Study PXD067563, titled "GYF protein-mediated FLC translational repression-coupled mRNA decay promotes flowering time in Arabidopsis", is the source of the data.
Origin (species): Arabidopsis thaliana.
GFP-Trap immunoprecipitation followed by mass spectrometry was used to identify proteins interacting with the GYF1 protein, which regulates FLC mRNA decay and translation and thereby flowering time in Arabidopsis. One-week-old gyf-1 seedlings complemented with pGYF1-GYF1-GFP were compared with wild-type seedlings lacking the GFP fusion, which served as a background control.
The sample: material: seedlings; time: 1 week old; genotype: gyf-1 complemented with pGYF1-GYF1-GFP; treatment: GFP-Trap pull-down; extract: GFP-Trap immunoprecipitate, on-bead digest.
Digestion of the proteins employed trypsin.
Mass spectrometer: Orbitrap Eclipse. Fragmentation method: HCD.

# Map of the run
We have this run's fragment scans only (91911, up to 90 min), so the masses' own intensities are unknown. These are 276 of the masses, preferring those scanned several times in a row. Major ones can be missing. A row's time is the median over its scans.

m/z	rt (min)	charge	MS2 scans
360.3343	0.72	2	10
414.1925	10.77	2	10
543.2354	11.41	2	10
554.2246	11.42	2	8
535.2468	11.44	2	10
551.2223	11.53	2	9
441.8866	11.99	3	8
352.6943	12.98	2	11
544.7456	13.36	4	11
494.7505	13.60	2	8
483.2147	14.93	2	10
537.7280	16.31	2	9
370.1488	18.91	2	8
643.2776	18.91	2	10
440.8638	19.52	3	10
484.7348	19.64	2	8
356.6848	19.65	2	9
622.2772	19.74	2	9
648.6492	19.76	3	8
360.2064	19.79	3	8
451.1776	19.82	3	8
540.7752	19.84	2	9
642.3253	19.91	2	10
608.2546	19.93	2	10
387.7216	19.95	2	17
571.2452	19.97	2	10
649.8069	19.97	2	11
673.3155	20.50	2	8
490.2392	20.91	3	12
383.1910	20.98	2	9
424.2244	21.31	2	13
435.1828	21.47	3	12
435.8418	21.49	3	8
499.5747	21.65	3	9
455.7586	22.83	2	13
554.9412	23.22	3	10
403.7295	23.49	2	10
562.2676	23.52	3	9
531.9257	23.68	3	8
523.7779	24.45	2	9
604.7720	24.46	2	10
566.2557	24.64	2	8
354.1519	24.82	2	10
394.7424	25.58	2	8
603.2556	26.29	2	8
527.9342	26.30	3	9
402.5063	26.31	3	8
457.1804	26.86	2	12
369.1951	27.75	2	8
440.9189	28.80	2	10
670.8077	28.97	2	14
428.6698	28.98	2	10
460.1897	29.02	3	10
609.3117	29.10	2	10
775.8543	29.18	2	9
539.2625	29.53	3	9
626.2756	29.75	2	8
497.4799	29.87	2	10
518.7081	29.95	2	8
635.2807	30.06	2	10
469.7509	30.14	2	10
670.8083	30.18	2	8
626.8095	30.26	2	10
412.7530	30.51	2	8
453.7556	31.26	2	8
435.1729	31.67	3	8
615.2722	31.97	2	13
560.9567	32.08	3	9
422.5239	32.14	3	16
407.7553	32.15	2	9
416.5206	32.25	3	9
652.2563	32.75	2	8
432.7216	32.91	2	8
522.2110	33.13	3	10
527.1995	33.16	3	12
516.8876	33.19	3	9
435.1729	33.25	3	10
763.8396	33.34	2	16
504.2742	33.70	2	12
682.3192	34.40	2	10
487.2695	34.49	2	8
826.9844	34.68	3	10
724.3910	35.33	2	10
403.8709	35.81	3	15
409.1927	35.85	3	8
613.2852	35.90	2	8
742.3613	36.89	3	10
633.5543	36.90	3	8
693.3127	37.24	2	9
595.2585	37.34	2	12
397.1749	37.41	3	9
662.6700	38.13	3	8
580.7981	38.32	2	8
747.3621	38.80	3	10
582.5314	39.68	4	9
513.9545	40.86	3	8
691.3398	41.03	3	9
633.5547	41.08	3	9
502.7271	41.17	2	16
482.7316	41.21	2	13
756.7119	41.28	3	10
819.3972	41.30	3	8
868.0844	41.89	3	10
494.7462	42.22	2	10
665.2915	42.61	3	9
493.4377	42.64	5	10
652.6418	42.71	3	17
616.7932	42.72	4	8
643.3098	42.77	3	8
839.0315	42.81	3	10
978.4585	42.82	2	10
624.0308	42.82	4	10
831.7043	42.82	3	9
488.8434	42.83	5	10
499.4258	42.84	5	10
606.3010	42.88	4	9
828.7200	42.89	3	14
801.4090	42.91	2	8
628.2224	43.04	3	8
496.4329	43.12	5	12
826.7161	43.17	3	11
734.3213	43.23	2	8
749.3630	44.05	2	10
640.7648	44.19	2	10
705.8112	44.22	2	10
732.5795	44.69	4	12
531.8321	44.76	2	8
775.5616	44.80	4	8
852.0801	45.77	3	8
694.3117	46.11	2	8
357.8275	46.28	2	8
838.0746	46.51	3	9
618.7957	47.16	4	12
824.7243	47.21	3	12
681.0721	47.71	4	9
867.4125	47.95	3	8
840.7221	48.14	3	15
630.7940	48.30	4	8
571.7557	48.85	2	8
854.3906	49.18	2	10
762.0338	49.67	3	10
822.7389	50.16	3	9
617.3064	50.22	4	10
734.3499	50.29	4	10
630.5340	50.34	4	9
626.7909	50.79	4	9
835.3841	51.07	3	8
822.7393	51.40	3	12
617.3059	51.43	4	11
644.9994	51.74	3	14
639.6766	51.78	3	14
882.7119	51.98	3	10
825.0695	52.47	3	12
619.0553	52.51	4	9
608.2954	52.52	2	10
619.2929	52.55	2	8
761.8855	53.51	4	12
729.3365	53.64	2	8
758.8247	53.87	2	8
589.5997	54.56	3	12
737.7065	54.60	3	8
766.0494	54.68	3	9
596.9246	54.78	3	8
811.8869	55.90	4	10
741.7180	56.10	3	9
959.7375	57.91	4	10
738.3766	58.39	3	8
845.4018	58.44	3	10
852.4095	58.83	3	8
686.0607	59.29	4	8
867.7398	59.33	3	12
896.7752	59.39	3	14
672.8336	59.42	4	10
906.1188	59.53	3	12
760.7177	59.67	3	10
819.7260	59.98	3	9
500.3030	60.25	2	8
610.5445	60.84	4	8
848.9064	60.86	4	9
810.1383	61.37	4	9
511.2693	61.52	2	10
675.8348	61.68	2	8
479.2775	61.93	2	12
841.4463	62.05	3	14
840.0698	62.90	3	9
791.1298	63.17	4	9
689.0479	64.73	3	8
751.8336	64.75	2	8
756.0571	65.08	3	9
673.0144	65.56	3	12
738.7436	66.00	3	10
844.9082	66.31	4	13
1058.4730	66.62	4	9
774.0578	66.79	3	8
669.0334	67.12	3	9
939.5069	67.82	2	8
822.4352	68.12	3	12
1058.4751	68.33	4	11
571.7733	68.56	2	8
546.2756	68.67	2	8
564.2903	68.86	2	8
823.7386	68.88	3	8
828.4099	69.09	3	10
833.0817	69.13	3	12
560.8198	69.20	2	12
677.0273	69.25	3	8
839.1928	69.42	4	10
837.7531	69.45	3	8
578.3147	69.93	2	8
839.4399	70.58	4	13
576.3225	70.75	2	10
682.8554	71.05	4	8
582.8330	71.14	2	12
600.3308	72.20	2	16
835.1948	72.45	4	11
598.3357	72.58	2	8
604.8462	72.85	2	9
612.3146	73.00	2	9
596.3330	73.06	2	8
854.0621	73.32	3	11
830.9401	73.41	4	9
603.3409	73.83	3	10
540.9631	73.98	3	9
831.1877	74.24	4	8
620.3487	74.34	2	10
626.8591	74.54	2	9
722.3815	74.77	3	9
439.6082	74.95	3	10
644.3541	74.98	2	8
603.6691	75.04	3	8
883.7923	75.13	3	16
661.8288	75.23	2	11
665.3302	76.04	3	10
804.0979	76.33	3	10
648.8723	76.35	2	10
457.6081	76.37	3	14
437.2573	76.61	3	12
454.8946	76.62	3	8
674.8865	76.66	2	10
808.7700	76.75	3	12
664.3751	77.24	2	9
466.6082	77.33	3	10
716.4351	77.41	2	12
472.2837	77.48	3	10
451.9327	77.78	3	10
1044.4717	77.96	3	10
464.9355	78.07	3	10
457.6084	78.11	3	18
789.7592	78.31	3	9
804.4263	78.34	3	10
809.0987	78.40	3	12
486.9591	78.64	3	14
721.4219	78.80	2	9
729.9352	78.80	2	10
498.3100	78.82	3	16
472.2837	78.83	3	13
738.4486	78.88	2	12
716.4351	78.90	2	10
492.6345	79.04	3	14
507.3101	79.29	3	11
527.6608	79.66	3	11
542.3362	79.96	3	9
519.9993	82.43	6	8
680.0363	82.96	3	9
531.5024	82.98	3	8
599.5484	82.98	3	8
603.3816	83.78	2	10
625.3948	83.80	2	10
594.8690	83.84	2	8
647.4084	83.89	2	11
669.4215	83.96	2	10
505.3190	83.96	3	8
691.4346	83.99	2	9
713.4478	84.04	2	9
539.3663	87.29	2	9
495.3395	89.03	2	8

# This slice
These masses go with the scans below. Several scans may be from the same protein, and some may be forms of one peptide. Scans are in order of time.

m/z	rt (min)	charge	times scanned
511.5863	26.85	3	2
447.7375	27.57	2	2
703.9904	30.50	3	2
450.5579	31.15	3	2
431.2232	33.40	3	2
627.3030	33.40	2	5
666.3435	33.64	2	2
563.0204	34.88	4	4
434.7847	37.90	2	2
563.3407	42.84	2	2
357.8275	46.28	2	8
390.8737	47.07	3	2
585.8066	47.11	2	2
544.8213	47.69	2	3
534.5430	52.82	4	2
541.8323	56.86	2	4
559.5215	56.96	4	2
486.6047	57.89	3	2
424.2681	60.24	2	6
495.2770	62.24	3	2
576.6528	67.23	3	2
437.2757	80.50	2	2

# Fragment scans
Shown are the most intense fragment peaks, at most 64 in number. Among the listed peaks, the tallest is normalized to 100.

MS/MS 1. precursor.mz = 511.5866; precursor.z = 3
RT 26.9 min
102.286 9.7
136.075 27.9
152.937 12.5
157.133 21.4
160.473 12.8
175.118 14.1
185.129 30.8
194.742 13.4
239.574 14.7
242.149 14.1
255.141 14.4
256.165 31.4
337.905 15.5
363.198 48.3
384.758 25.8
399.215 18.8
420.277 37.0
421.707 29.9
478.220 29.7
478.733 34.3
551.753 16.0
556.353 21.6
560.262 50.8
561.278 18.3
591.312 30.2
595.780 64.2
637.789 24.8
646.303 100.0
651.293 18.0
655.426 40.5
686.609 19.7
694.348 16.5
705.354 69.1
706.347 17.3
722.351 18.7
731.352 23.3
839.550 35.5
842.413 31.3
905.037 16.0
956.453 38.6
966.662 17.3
Ion assignments: y_1 = 175.118, y_3 = 363.198, y_4 = 478.220, y_5 = 591.312, y_6 = 705.354, y_7 = 842.413, y_7^2+ = 421.707, y_8 = 956.453, y_8^2+ = 478.733, y_9^2+ = 560.262, y_10^2+ = 595.780, y_11^2+ = 646.303, y_13^2+ = 731.352, b_3 = 242.149, y_9-NH3^2+ = 551.753, y_11-NH3^2+ = 637.789, y_13-H2O^2+ = 722.351, imm. Y = 136.075
Suggested sequence: AGLTAYNHNLDTSR (prob. 99%)
Source protein: Biotin synthase, mitochondrial (BIO2, P54967)
Likely also present: AIAIVKPGVR [z=2] - b_2 = 185.129, b_3 = 256.165, y_5 = 556.353, y_6 = 655.426, y_8 = 839.550

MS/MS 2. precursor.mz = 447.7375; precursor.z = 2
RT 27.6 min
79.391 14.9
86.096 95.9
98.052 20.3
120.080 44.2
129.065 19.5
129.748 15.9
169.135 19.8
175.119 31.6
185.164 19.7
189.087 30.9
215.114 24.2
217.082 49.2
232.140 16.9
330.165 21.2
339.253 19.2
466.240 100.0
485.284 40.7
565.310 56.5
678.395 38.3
Ion assignments: y_1 = 175.119, y_2 = 232.140, y_4 = 466.240, y_5 = 565.310, y_6 = 678.395, b_2 = 217.082, b_3 = 330.165, y_2-NH3 = 215.114, a_2 = 189.087, imm. L/I = 86.096
Suggested sequence: TDLVAYGR (prob. 99%)
Source protein: 12-oxophytodienoate reductase 1 (OPR1, Q8LAH7) (or a close relative)

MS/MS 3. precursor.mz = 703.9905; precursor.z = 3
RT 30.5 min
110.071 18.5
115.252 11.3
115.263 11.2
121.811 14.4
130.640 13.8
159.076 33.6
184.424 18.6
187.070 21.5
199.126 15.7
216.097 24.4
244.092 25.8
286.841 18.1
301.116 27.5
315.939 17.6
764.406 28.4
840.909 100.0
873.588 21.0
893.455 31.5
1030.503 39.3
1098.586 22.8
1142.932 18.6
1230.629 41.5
Ion assignments: y_7 = 764.406, y_8 = 893.455, y_9 = 1030.503, y_11 = 1230.629, y_15^2+ = 840.909, b_2 = 187.070, b_3 = 301.116, a_2 = 159.076, internal EN-CO = 216.097, internal EN = 244.092, imm. H = 110.071
Suggested sequence: GENEPSEHSIHENAYGLAR (prob. 90%)
Source protein: Fructose-bisphosphate aldolase 8, cytosolic (FBA8, Q9LF98)

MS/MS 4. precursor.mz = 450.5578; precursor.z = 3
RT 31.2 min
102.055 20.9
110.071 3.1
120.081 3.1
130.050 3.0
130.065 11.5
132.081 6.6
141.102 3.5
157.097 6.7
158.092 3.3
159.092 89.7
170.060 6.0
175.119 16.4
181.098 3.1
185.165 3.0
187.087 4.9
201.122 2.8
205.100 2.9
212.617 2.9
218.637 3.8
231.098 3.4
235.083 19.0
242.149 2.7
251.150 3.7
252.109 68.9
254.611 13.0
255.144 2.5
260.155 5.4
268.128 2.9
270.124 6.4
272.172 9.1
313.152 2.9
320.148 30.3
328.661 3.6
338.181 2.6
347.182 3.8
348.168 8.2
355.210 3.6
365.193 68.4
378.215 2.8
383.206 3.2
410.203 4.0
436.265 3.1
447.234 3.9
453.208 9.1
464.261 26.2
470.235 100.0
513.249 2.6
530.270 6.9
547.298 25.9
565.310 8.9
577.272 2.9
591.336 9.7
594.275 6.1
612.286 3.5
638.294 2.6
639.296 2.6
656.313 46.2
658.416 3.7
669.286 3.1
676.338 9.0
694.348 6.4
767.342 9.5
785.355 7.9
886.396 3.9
Ion assignments: y_1 = 175.119, y_2 = 272.172, y_3 = 355.210, y_4 = 470.235, y_5 = 656.313, y_5^2+ = 328.661, y_6 = 785.355, y_7 = 886.396, b_2 = 252.109, b_3 = 365.193, b_4 = 464.261, b_5 = 565.310, b_6 = 694.348, y_1-NH3 = 158.092, y_2-NH3 = 255.144, y_3-NH3 = 338.181, y_4-NH3 = 453.208, y_5-NH3^2+ = 320.148, y_6-H2O = 767.342, b_2-NH3 = 235.083, b_3-H2O = 347.182, b_3-NH3 = 348.168, b_4-NH3 = 447.234, b_5-H2O = 547.298, b_6-H2O = 676.338, a_4 = 436.265, internal T[-18.0106]P = 181.098, internal VT = 201.122, internal TE = 231.098, internal HI = 251.150, imm. E = 102.055, imm. H = 110.071, imm. W = 159.092
Suggested sequence: NHIVTEWDT[-18.0106]PR (prob. 85%); alternatively none of these (prob. 15%)
Source protein: (S)-2-hydroxy-acid oxidase (AT9943_LOCUS11023, A0A7G2EKV9)

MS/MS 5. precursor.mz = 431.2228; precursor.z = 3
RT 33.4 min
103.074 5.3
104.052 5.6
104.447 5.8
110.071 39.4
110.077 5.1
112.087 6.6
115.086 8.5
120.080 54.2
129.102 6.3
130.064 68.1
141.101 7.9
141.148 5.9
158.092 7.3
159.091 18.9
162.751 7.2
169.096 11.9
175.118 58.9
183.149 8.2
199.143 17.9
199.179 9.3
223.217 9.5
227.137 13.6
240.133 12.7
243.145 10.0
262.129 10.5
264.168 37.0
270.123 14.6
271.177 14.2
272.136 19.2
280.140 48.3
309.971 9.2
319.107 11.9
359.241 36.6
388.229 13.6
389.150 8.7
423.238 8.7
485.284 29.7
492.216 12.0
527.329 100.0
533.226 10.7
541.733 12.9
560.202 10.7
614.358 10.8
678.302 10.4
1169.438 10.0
Ion assignments: y_1 = 175.118, y_3 = 359.241, y_5 = 527.329, y_5^2+ = 264.168, y_6 = 614.358, b_3 = 280.140, b_5 = 492.216, b_6 = 678.302, y_1-NH3 = 158.092, y_2-NH3 = 271.177, b_3-H2O = 262.129, a_2 = 115.086, internal PA-CO = 141.101, internal PA = 169.096, internal PAA = 240.133, imm. H = 110.071, imm. R-NH3 = 112.087, imm. W = 159.091
Suggested sequence: AAHPDWSPAAIR (prob. 99%)
Source protein: Subtilisin-like protease SBT1.5 (SBT1.5, Q9LUM3)

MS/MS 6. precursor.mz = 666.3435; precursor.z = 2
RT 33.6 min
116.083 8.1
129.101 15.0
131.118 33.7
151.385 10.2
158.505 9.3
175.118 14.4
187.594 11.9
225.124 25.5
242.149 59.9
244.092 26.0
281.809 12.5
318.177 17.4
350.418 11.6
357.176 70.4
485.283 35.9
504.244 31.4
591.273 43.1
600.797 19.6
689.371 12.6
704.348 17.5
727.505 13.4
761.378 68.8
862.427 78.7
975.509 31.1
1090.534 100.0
Ion assignments: y_3 = 318.177, y_5 = 504.244, y_6 = 591.273, y_7 = 704.348, y_8 = 761.378, y_9 = 862.427, y_10 = 975.509, y_11 = 1090.534, b_2 = 242.149, b_3 = 357.176, y_1-H2O = 129.101, y_12-H2O^2+ = 600.797, b_2-NH3 = 225.124, internal QD = 244.092
Suggested sequence: IQDLTGLSGEGNK (prob. 99%)
Source protein: Stearoyl-[acyl-carrier-protein] 9-desaturase 7, chloroplastic (FAB2, O22832)

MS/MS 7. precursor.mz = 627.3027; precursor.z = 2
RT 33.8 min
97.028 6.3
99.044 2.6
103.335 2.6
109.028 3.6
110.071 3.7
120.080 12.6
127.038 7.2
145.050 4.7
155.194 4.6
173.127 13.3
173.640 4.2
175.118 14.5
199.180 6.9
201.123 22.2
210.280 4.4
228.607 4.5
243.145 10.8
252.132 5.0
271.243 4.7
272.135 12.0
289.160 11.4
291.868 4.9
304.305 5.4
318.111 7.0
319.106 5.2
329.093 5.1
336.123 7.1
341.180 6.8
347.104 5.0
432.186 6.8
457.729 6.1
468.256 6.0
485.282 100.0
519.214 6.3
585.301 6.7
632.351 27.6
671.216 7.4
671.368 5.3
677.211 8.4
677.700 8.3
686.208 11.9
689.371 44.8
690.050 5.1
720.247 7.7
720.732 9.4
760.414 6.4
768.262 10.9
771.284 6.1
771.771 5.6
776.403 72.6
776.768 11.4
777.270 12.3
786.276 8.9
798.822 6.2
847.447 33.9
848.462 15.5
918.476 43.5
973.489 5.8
Ion assignments: no ion series assigned
Suggested sequence: not identified

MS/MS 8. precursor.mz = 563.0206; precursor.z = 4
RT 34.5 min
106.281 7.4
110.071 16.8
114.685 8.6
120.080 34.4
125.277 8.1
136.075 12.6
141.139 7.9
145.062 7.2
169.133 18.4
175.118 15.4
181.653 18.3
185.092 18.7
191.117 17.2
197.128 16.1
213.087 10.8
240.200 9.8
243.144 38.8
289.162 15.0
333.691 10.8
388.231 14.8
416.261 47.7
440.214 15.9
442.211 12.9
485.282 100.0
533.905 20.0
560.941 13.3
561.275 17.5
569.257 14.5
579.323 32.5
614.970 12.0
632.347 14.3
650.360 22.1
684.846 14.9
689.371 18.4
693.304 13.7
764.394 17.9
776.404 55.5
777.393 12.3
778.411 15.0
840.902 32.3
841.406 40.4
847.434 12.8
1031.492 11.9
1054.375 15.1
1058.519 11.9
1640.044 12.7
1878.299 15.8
Ion assignments: y_1 = 175.118, y_4 = 416.261, y_5 = 579.323, y_6 = 650.360, y_7 = 764.394, y_15^2+ = 840.902, y_15^3+ = 560.941, b_2 = 197.128, b_4 = 440.214, b_5 = 569.257, b_14^3+ = 533.905, a_2 = 169.133, imm. H = 110.071, imm. Y = 136.075, y_15^3+ iso1 = 561.275, y_15^2+ iso1 = 841.406
Suggested sequence: [+26.0157]-IGENEPSEHSIHENAYGLAR (prob. 40%); alternatively none of these (prob. 60%)
Source protein: Fructose-bisphosphate aldolase 8, cytosolic (FBA8, Q9LF98), if the peptide is right

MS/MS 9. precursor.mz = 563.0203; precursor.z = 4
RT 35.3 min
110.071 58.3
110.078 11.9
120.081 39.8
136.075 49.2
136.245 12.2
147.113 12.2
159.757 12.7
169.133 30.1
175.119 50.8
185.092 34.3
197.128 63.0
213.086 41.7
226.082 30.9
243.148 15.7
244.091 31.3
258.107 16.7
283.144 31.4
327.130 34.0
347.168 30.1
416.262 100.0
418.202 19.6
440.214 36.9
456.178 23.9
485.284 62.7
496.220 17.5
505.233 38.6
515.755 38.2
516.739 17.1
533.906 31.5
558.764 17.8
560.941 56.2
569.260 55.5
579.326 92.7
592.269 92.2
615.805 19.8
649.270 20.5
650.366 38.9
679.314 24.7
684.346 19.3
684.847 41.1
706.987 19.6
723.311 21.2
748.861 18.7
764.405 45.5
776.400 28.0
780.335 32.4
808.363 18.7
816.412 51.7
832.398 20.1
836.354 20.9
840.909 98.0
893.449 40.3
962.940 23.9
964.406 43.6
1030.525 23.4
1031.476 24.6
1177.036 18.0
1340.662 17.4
Relative to scan 3, the neutral mass is about 139.10 Da heavier. The peaks in common include that scan's y_7, y_8 and y_15^2+. Shifted by that mass: scan 3's b_3 to 440.214 (b_4 here).
Ion assignments: y_1 = 175.119, y_4 = 416.262, y_5 = 579.326, y_6 = 650.366, y_7 = 764.405, y_8 = 893.449, y_9^2+ = 515.755, y_12^2+ = 684.346, y_13^2+ = 748.861, y_15^2+ = 840.909, y_15^3+ = 560.941, b_2 = 197.128, b_4 = 440.214, b_5 = 569.260, b_14^3+ = 533.906, y_15-NH3^2+ = 832.398, a_2 = 169.133, parent-NH3^4+ = 558.764, internal PS = 185.092, internal EN-H2O = 226.082, internal EN = 244.091, imm. H = 110.071, imm. Y = 136.075
Suggested sequence: [+26.0157]-IGENEPSEHSIHENAYGLAR (prob. 85%); alternatively none of these (prob. 15%)
Source protein: Fructose-bisphosphate aldolase 8, cytosolic (FBA8, Q9LF98)

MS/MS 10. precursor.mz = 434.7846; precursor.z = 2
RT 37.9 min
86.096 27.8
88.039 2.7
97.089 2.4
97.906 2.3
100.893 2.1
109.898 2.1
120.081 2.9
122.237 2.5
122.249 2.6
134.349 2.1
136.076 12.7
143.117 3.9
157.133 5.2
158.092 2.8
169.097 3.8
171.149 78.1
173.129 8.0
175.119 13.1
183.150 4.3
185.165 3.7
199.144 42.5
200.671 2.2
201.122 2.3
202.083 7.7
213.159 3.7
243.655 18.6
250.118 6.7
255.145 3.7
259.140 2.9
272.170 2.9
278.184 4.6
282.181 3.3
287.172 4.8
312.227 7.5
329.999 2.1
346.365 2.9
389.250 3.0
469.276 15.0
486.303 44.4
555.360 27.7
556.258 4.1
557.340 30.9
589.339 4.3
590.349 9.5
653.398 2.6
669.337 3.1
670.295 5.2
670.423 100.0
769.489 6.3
Ion assignments: y_1 = 175.119, y_3 = 389.250, y_4 = 486.303, y_4^2+ = 243.655, y_5 = 557.340, y_6 = 670.423, y_7 = 769.489, b_2 = 199.144, b_3 = 312.227, y_1-NH3 = 158.092, y_2-NH3 = 259.140, y_4-NH3 = 469.276, y_6-NH3 = 653.398, a_2 = 171.149, internal AP = 169.097, internal VL-CO = 185.165, internal VL = 213.159, internal LAP = 282.181, imm. L/I = 86.096
Suggested sequence: VVLAPLTR (prob. 99%)
Source protein: 12-oxophytodienoate reductase 1 (OPR1, Q8LAH7) (or a close relative)

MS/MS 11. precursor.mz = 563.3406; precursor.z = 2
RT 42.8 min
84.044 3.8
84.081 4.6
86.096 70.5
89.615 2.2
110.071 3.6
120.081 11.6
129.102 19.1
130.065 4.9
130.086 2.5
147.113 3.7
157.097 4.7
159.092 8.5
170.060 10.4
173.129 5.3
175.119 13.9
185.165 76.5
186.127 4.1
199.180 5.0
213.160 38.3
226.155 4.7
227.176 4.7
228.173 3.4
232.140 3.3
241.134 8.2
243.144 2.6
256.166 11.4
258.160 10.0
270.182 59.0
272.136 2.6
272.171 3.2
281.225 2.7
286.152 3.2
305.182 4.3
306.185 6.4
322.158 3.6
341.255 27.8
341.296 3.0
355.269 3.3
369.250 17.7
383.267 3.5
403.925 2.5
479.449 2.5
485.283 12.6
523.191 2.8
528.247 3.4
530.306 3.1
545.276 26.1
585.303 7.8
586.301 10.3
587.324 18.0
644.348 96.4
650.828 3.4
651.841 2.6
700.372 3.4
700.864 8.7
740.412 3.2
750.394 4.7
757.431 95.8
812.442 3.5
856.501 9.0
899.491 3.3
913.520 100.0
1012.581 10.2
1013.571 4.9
Ion assignments: y_1 = 175.119, y_2 = 232.140, y_5 = 530.306, y_6 = 587.324, y_7 = 644.348, y_8 = 757.431, y_9 = 856.501, y_10 = 913.520, y_11 = 1012.581, b_2 = 213.160, b_3 = 270.182, b_4 = 369.250, y_8-NH3 = 740.412, a_2 = 185.165, a_4 = 341.255, internal VG-CO = 129.102, internal VG = 157.097, internal VGV = 256.166, imm. Q-NH3 = 84.044, imm. L/I = 86.096
Suggested sequence: IVGVLGGGQLGR (prob. 99%)
Source protein: phosphoribosylaminoimidazole carboxylase (At2g37690, O80937)

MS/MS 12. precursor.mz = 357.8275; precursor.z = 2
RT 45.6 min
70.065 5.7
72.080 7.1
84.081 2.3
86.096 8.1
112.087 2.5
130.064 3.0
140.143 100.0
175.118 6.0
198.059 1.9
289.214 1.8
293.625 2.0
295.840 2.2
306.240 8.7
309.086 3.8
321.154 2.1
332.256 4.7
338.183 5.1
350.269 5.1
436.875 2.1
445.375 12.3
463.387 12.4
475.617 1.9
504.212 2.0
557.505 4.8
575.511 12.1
Ion assignments: no ion series assigned
Suggested sequence: no peptide assigned

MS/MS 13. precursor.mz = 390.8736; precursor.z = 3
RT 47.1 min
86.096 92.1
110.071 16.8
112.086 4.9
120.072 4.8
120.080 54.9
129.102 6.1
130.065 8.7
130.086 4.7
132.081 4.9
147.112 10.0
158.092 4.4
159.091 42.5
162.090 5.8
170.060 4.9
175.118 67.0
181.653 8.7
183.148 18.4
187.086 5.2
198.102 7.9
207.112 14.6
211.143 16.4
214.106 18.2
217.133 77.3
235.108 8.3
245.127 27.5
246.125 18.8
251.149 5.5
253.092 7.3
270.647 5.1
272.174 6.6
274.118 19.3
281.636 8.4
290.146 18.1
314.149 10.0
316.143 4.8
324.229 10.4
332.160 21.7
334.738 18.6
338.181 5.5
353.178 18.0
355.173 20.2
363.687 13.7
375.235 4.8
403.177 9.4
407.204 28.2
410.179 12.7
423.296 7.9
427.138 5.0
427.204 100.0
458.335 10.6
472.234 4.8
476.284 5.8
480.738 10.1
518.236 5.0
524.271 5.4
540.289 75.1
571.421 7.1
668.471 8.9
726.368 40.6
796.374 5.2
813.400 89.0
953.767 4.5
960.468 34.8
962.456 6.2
Ion assignments: y_1 = 175.118, y_2 = 290.146, y_3 = 427.204, y_3^2+ = 214.106, y_4 = 540.289, y_4^2+ = 270.647, y_5 = 726.368, y_5^2+ = 363.687, y_6 = 813.400, y_6^2+ = 407.204, y_7 = 960.468, y_7^2+ = 480.738, y_8^3+ = 353.178, b_2 = 211.143, y_1-NH3 = 158.092, y_3-NH3 = 410.179, y_5-NH3^2+ = 355.173, y_6-NH3 = 796.374, a_2 = 183.148, internal FS-CO = 207.112, internal PF-CO = 217.133, internal FS = 235.108, internal PF = 245.127, internal SW-CO = 246.125, internal IH = 251.149, internal HD = 253.092, internal SW = 274.118, internal PFS-H2O = 314.149, internal PFS = 332.160, internal PFSW = 518.236, imm. L/I = 86.096, imm. H = 110.071, imm. R-NH3 = 112.086, imm. F = 120.080, imm. W = 159.091
Suggested sequence: IPFSWIHDR (prob. 99%)
Source protein: Stearoyl-[acyl-carrier-protein] 9-desaturase 7, chloroplastic (FAB2, O22832)

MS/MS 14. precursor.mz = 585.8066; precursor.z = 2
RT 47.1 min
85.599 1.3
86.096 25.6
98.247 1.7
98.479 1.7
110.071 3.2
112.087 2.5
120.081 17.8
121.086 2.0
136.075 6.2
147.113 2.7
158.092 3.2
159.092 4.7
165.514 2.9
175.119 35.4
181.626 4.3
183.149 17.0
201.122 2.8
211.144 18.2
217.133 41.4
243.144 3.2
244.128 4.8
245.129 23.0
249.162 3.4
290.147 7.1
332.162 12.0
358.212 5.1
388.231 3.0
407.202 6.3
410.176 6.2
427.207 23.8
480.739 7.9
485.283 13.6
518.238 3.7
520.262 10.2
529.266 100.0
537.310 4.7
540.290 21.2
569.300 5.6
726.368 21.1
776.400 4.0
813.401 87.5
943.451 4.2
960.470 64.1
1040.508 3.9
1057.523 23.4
Same neutral mass as scan 13, in a different charge state and at about the same time. The peaks in common include that scan's y_2, y_3, y_4, y_5, y_6, y_6^2+, y_7 and y_7^2+.
Ion assignments: y_1 = 175.119, y_2 = 290.147, y_3 = 427.207, y_4 = 540.290, y_5 = 726.368, y_6 = 813.401, y_6^2+ = 407.202, y_7 = 960.470, y_7^2+ = 480.739, y_8 = 1057.523, y_8^2+ = 529.266, b_2 = 211.144, b_3 = 358.212, y_1-NH3 = 158.092, y_3-NH3 = 410.176, y_7-NH3 = 943.451, y_8-H2O^2+ = 520.262, a_2 = 183.149, internal PF-CO = 217.133, internal PF = 245.129, internal PFS = 332.162, internal PFSW = 518.238, imm. L/I = 86.096, imm. H = 110.071, imm. R-NH3 = 112.087, imm. F = 120.081, imm. W = 159.092, imm. F iso1 = 121.086
Suggested sequence: IPFSWIHDR (prob. 99%)
Source protein: Stearoyl-[acyl-carrier-protein] 9-desaturase 7, chloroplastic (FAB2, O22832)

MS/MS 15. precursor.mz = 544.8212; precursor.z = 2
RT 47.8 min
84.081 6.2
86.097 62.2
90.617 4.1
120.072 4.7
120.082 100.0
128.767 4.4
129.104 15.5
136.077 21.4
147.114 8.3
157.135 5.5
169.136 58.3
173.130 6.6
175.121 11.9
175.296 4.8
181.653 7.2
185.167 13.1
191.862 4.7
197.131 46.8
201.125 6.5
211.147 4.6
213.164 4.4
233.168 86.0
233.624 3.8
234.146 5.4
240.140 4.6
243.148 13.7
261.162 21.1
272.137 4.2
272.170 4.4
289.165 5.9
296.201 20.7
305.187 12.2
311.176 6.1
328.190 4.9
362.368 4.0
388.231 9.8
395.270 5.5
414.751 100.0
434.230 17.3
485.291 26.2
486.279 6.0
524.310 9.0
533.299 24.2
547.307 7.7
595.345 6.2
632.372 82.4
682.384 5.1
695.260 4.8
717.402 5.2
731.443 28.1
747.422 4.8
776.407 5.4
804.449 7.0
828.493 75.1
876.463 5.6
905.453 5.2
Ion assignments: y_1 = 147.114, y_2 = 234.146, y_3 = 305.187, y_4 = 434.230, y_5 = 533.299, y_6 = 632.372, y_7 = 731.443, y_8 = 828.493, y_8^2+ = 414.751, b_2 = 261.162, y_1-H2O = 129.104, b_2-H2O = 243.148, a_2 = 233.168, internal PV-CO = 169.136, internal PV = 197.131, internal LP = 211.147, internal PVV = 296.201, internal VVE = 328.190, internal PVVV = 395.270, imm. K-NH3 = 84.081, imm. L/I = 86.097, imm. F = 120.082
Suggested sequence: FLPVVVEASK (prob. 99%)
Source protein: Serine/threonine-protein phosphatase 2A 65 kDa regulatory subunit A alpha isoform (PP2AA1, Q38845)

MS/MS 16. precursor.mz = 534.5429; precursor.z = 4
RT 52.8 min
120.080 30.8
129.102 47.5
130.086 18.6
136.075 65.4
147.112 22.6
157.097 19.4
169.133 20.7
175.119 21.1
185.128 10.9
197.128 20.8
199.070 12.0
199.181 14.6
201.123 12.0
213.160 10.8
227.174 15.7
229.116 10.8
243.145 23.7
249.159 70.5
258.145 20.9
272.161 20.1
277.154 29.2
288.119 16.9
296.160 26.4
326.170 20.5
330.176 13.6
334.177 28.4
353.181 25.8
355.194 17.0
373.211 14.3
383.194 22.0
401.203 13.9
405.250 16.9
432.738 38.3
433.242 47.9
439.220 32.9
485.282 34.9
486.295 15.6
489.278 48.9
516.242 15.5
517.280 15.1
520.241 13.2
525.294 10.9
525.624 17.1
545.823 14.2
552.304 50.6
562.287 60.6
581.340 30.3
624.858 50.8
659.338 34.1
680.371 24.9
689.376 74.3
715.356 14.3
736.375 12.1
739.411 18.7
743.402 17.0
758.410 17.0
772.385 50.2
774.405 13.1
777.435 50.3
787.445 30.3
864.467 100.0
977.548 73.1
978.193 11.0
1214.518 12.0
Ion assignments: y_1 = 147.112, y_8 = 777.435, y_9 = 864.467, y_9^2+ = 432.738, y_10 = 977.548, y_10^2+ = 489.278, y_11^2+ = 545.823, y_12^2+ = 581.340, y_13^2+ = 624.858, y_14^2+ = 689.376, y_16^2+ = 787.445, y_16^3+ = 525.294, b_2 = 277.154, b_3 = 334.177, b_4 = 433.242, b_5 = 562.287, b_6 = 659.338, b_7 = 758.410, y_1-H2O = 129.102, y_1-NH3 = 130.086, y_14-H2O^2+ = 680.371, a_2 = 249.159, a_4 = 405.250, internal GV = 157.097, internal PV-CO = 169.133, internal AI = 185.128, internal PV = 197.128, internal IL-CO = 199.181, internal LS = 201.123, internal IL = 227.174, internal VE = 229.116, internal GGK = 243.145, internal LSG = 258.145, internal SAI = 272.161, internal ESA = 288.119, internal VEP = 326.170, internal SGGK = 330.176, internal GVEP = 383.194, internal ESAI = 401.203, imm. Y = 136.075, y_16^3+ iso1 = 525.624
Suggested sequence: LYGVEPVESAILSGGKPGPHK (prob. 99%)
Source protein: Cysteine synthase 1 (OASA1, P47998)

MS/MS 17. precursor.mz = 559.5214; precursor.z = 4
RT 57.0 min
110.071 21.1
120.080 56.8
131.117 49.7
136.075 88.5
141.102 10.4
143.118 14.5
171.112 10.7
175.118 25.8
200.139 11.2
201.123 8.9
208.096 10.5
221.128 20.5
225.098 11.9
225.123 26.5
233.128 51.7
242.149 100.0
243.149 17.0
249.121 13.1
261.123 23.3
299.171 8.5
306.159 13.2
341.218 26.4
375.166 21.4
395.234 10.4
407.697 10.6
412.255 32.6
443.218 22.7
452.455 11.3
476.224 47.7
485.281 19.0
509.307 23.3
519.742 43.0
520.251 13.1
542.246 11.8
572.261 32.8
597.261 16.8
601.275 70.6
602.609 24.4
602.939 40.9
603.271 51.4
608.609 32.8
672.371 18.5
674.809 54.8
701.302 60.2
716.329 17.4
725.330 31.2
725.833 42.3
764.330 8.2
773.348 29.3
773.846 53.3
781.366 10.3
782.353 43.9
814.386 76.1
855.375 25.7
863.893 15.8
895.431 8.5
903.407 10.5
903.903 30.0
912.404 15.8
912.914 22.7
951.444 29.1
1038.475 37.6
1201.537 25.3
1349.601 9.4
Ion assignments: y_1 = 175.118, y_2 = 306.159, y_3 = 443.218, y_4 = 572.261, y_5 = 701.302, y_6 = 814.386, y_6^2+ = 407.697, y_7 = 951.444, y_7^2+ = 476.224, y_8 = 1038.475, y_8^2+ = 519.742, y_9 = 1201.537, y_9^2+ = 601.275, y_10^2+ = 674.809, y_11^2+ = 725.330, y_12^2+ = 782.353, y_14^2+ = 912.404, y_14^3+ = 608.609, b_2 = 242.149, b_3 = 341.218, b_4 = 412.255, b_5 = 509.307, b_6 = 672.371, y_11-H2O^2+ = 716.329, y_12-H2O^2+ = 773.348, y_12-NH3^2+ = 773.846, y_13-NH3^2+ = 855.375, y_14-H2O^2+ = 903.407, y_14-NH3^2+ = 903.903, b_2-NH3 = 225.123, internal VA-CO = 143.118, internal VA = 171.112, internal TF-CO = 221.128, internal SH = 225.098, internal PY-CO = 233.128, internal TF = 249.121, internal PY = 261.123, internal QVA = 299.171, internal PYN = 375.166, imm. H = 110.071, imm. F = 120.080, imm. Y = 136.075, y_11^2+ iso1 = 725.833
Suggested sequence: LQVAPYNTFYSHLEEHMR (prob. 99%)
Source protein: TBCC domain-containing protein 1 (AXX17_At3g52470, A0A178VHF8)

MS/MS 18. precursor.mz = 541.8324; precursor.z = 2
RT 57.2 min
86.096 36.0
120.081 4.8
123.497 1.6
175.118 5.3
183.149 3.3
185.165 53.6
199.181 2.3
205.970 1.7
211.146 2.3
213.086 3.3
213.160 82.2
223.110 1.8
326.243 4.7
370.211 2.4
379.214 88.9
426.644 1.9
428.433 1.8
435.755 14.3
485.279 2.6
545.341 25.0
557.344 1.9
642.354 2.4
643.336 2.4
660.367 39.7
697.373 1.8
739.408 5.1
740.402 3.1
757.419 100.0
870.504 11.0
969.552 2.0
Ion assignments: y_1 = 175.118, y_5 = 545.341, y_6 = 660.367, y_7 = 757.419, y_7^2+ = 379.214, y_8 = 870.504, y_8^2+ = 435.755, b_2 = 213.160, b_3 = 326.243, y_6-H2O = 642.354, y_6-NH3 = 643.336, y_7-H2O = 739.408, y_7-H2O^2+ = 370.211, a_2 = 185.165, internal LP-CO = 183.149, internal LP = 211.146, internal PD = 213.086, imm. L/I = 86.096
Suggested sequence: LVLPDGSILR (prob. 99%)
Source protein: Probable galactinol--sucrose galactosyltransferase 6 (RFS6, Q8RX87)

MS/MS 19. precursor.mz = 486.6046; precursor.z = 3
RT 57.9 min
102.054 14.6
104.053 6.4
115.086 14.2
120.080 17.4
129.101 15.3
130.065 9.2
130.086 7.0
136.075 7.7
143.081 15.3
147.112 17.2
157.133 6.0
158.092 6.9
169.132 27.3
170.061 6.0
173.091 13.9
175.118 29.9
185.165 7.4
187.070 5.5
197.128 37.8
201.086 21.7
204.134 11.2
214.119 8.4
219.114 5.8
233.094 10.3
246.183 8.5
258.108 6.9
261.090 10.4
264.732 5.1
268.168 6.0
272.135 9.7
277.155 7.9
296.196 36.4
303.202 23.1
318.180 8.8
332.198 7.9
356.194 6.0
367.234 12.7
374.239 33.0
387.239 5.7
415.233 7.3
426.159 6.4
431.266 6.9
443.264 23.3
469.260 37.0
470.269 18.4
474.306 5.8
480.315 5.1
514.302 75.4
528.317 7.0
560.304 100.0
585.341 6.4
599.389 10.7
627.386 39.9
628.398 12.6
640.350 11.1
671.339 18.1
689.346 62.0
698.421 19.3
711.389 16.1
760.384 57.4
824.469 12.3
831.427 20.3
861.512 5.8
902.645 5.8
Ion assignments: y_1 = 147.112, y_2 = 246.183, y_3 = 303.202, y_4 = 374.239, y_6 = 560.304, y_7 = 689.346, y_8 = 760.384, y_9 = 831.427, b_2 = 197.128, b_3 = 296.196, b_4 = 443.264, b_5 = 514.302, b_6 = 627.386, b_7 = 698.421, y_1-H2O = 129.101, y_1-NH3 = 130.086, y_7-H2O = 671.339, a_2 = 169.132, a_6 = 599.389, internal AA-CO = 115.086, internal AA = 143.081, internal AE-CO = 173.091, internal EG = 187.070, internal AE = 201.086, internal FA = 219.114, internal AEG = 258.108, internal VFA = 318.180, internal FAL = 332.198, internal VFAL = 431.266, imm. E = 102.054, imm. F = 120.080
Suggested sequence: PVVFALAAEGEAGVK (prob. 99%)
Source protein: (S)-2-hydroxy-acid oxidase (AT9943_LOCUS11023, A0A7G2EKV9)

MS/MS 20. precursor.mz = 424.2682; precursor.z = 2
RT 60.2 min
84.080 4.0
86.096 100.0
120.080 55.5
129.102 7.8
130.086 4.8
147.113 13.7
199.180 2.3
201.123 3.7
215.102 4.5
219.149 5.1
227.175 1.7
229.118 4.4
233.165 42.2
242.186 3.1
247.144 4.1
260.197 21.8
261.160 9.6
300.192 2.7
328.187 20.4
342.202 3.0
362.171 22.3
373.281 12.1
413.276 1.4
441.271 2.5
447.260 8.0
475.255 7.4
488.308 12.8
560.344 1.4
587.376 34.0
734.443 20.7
Ion assignments: y_1 = 147.113, y_2 = 260.197, y_3 = 373.281, y_4 = 488.308, y_5 = 587.376, y_6 = 734.443, b_2 = 261.160, b_4 = 475.255, y_1-H2O = 129.102, y_1-NH3 = 130.086, y_2-H2O = 242.186, a_2 = 233.165, a_4 = 447.260, internal IL-CO = 199.180, internal DI-CO = 201.123, internal VD = 215.102, internal FV-CO = 219.149, internal IL = 227.175, internal DI = 229.118, internal FV = 247.144, internal VDI = 328.187, internal DIL = 342.202, internal FVD = 362.171, internal VDIL = 441.271, imm. K-NH3 = 84.080, imm. L/I = 86.096, imm. F = 120.080
Suggested sequence: LFVDILK (prob. 99%)
Source protein: Fructose-bisphosphate aldolase 8, cytosolic (FBA8, Q9LF98)

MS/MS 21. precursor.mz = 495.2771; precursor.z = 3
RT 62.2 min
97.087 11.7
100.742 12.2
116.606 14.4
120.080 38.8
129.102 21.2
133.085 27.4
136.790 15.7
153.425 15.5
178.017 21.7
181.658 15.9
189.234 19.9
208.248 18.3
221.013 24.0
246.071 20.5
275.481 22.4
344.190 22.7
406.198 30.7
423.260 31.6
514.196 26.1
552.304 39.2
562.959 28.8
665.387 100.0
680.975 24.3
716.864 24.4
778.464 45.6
Ion assignments: y_3 = 423.260, y_4 = 552.304, y_5 = 665.387, y_6 = 778.464, b_3 = 344.190, y_1-H2O = 129.102, internal LEY = 406.198, imm. F = 120.080
Suggested sequence: KTNFSQILEYIK (prob. 90%)
Source protein: Biotin synthase, mitochondrial (BIO2, P54967)

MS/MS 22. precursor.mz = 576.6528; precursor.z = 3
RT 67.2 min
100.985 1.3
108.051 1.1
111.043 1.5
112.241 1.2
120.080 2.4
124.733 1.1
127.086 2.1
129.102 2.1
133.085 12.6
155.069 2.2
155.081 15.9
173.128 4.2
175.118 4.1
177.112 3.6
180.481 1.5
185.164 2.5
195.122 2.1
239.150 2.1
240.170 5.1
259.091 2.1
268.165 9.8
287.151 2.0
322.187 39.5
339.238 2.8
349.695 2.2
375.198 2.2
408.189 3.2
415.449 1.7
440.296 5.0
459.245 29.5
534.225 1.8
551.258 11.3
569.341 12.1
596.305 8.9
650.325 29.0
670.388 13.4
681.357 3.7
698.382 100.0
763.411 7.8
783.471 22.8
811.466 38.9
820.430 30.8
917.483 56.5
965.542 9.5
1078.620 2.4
Ion assignments: y_1 = 175.118, y_2 = 322.187, y_4 = 551.258, y_5 = 650.325, y_6 = 763.411, y_7 = 820.430, y_8 = 917.483, y_8^2+ = 459.245, b_4 = 440.296, b_5 = 569.341, b_6 = 698.382, b_6^2+ = 349.695, b_7 = 811.466, b_9 = 965.542, b_10 = 1078.620, y_4-NH3 = 534.225, b_2-NH3^2+ = 127.086, b_6-NH3 = 681.357, a_6 = 670.388, a_7 = 783.471, internal PG = 155.081, internal EE = 259.091, internal IPG = 268.165, internal PGIVND = 596.305, imm. F = 120.080
Suggested sequence: RLGIEEIPGIVNDFR (prob. 99%)
Source protein: 12-oxophytodienoate reductase 1 (OPR1, Q8LAH7)

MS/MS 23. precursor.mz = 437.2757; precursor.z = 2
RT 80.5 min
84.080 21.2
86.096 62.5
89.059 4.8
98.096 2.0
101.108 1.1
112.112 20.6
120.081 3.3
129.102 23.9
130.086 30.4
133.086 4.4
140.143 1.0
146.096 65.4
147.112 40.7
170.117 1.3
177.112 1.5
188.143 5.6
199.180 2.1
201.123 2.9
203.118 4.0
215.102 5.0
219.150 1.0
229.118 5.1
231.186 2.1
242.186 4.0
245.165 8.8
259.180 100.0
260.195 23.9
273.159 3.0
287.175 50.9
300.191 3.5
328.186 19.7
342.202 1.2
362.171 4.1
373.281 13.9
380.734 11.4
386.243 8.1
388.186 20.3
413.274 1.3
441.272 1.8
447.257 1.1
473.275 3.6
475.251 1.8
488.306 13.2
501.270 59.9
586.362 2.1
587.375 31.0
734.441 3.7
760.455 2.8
Relative to scan 20, the neutral mass is about 26.01 Da heavier. Shared peaks include scan 20's y_1, y_2, y_3, y_4, y_5 and y_6. Moved by the same mass: that scan's b_2 to 287.175, b_4 to 501.270.
Ion assignments: y_1 = 147.112, y_2 = 260.195, y_3 = 373.281, y_4 = 488.306, y_5 = 587.375, y_6 = 734.441, b_2 = 287.175, b_3 = 386.243, b_4 = 501.270, y_1-H2O = 129.102, y_1-NH3 = 130.086, y_2-H2O = 242.186, a_1 = 112.112, a_2 = 259.180, a_4 = 473.275, internal DI-CO = 201.123, internal VD = 215.102, internal DI = 229.118, internal VDI = 328.186, internal DIL = 342.202, internal FVD = 362.171, internal VDIL = 441.272, internal FVDI = 475.251, imm. K-NH3 = 84.080, imm. L/I = 86.096, imm. K = 101.108, imm. F = 120.081
Suggested sequence: [+26.0157]-LFVDILK (prob. 90%)
Source protein: Fructose-bisphosphate aldolase 8, cytosolic (FBA8, Q9LF98)

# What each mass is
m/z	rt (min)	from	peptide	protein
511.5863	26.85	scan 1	AGLTAYNHNLDTSR	BIO2
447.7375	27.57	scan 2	TDLVAYGR	OPR1 (or a close relative)
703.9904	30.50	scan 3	GENEPSEHSIHENAYGLAR	FBA8
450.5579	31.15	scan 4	NHIVTEWDT[-18.0106]PR	(S)-2-hydroxy-acid oxidase (A0A7G2EKV9)
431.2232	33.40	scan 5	AAHPDWSPAAIR	SBT1.5
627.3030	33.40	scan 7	no label	-
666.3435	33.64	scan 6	IQDLTGLSGEGNK	FAB2
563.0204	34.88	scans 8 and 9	[+26.0157]-IGENEPSEHSIHENAYGLAR	FBA8
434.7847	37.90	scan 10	VVLAPLTR	OPR1 (or a close relative)
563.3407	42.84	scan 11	IVGVLGGGQLGR	phosphoribosylaminoimidazole carboxylase (O80937)
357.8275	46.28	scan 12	no label	-
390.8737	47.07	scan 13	IPFSWIHDR	FAB2
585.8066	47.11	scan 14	IPFSWIHDR	FAB2
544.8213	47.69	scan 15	FLPVVVEASK	PP2AA1
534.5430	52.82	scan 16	LYGVEPVESAILSGGKPGPHK	OASA1
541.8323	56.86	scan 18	LVLPDGSILR	RFS6
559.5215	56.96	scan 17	LQVAPYNTFYSHLEEHMR	TBCC domain-containing protein 1 (A0A178VHF8)
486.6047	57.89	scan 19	PVVFALAAEGEAGVK	(S)-2-hydroxy-acid oxidase (A0A7G2EKV9)
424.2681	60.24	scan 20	LFVDILK	FBA8
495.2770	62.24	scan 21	KTNFSQILEYIK	BIO2
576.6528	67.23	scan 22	RLGIEEIPGIVNDFR	OPR1
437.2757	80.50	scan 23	[+26.0157]-LFVDILK	FBA8

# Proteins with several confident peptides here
- Scans 1 and 21: 2 peptides of Biotin synthase, mitochondrial (BIO2, P54967). These scans cover residues 150-161 and 188-201 of its 378 residues.
- Scans 2, 10 and 22: 3 peptides of 12-oxophytodienoate reductase 1 (OPR1, Q8LAH7). These scans cover residues 27-34, 152-166 and 320-327 of its 372 residues. 2 of the peptides could also come from a close relative.
- Scans 3, 9, 20 and 23: 3 peptides of Fructose-bisphosphate aldolase 8, cytosolic (FBA8, Q9LF98). These scans cover residues 88-94 and 149-168 of its 358 residues. Scan 8 may belong here too.
- Scans 4 and 19: 2 peptides of (S)-2-hydroxy-acid oxidase (AT9943_LOCUS11023, A0A7G2EKV9). These scans cover residues 310-324 and 352-362 of its 744 residues.
- Scans 6, 13 and 14: 2 peptides of Stearoyl-[acyl-carrier-protein] 9-desaturase 7, chloroplastic (FAB2, O22832). These scans cover residues 348-360 and 389-397 of its 401 residues.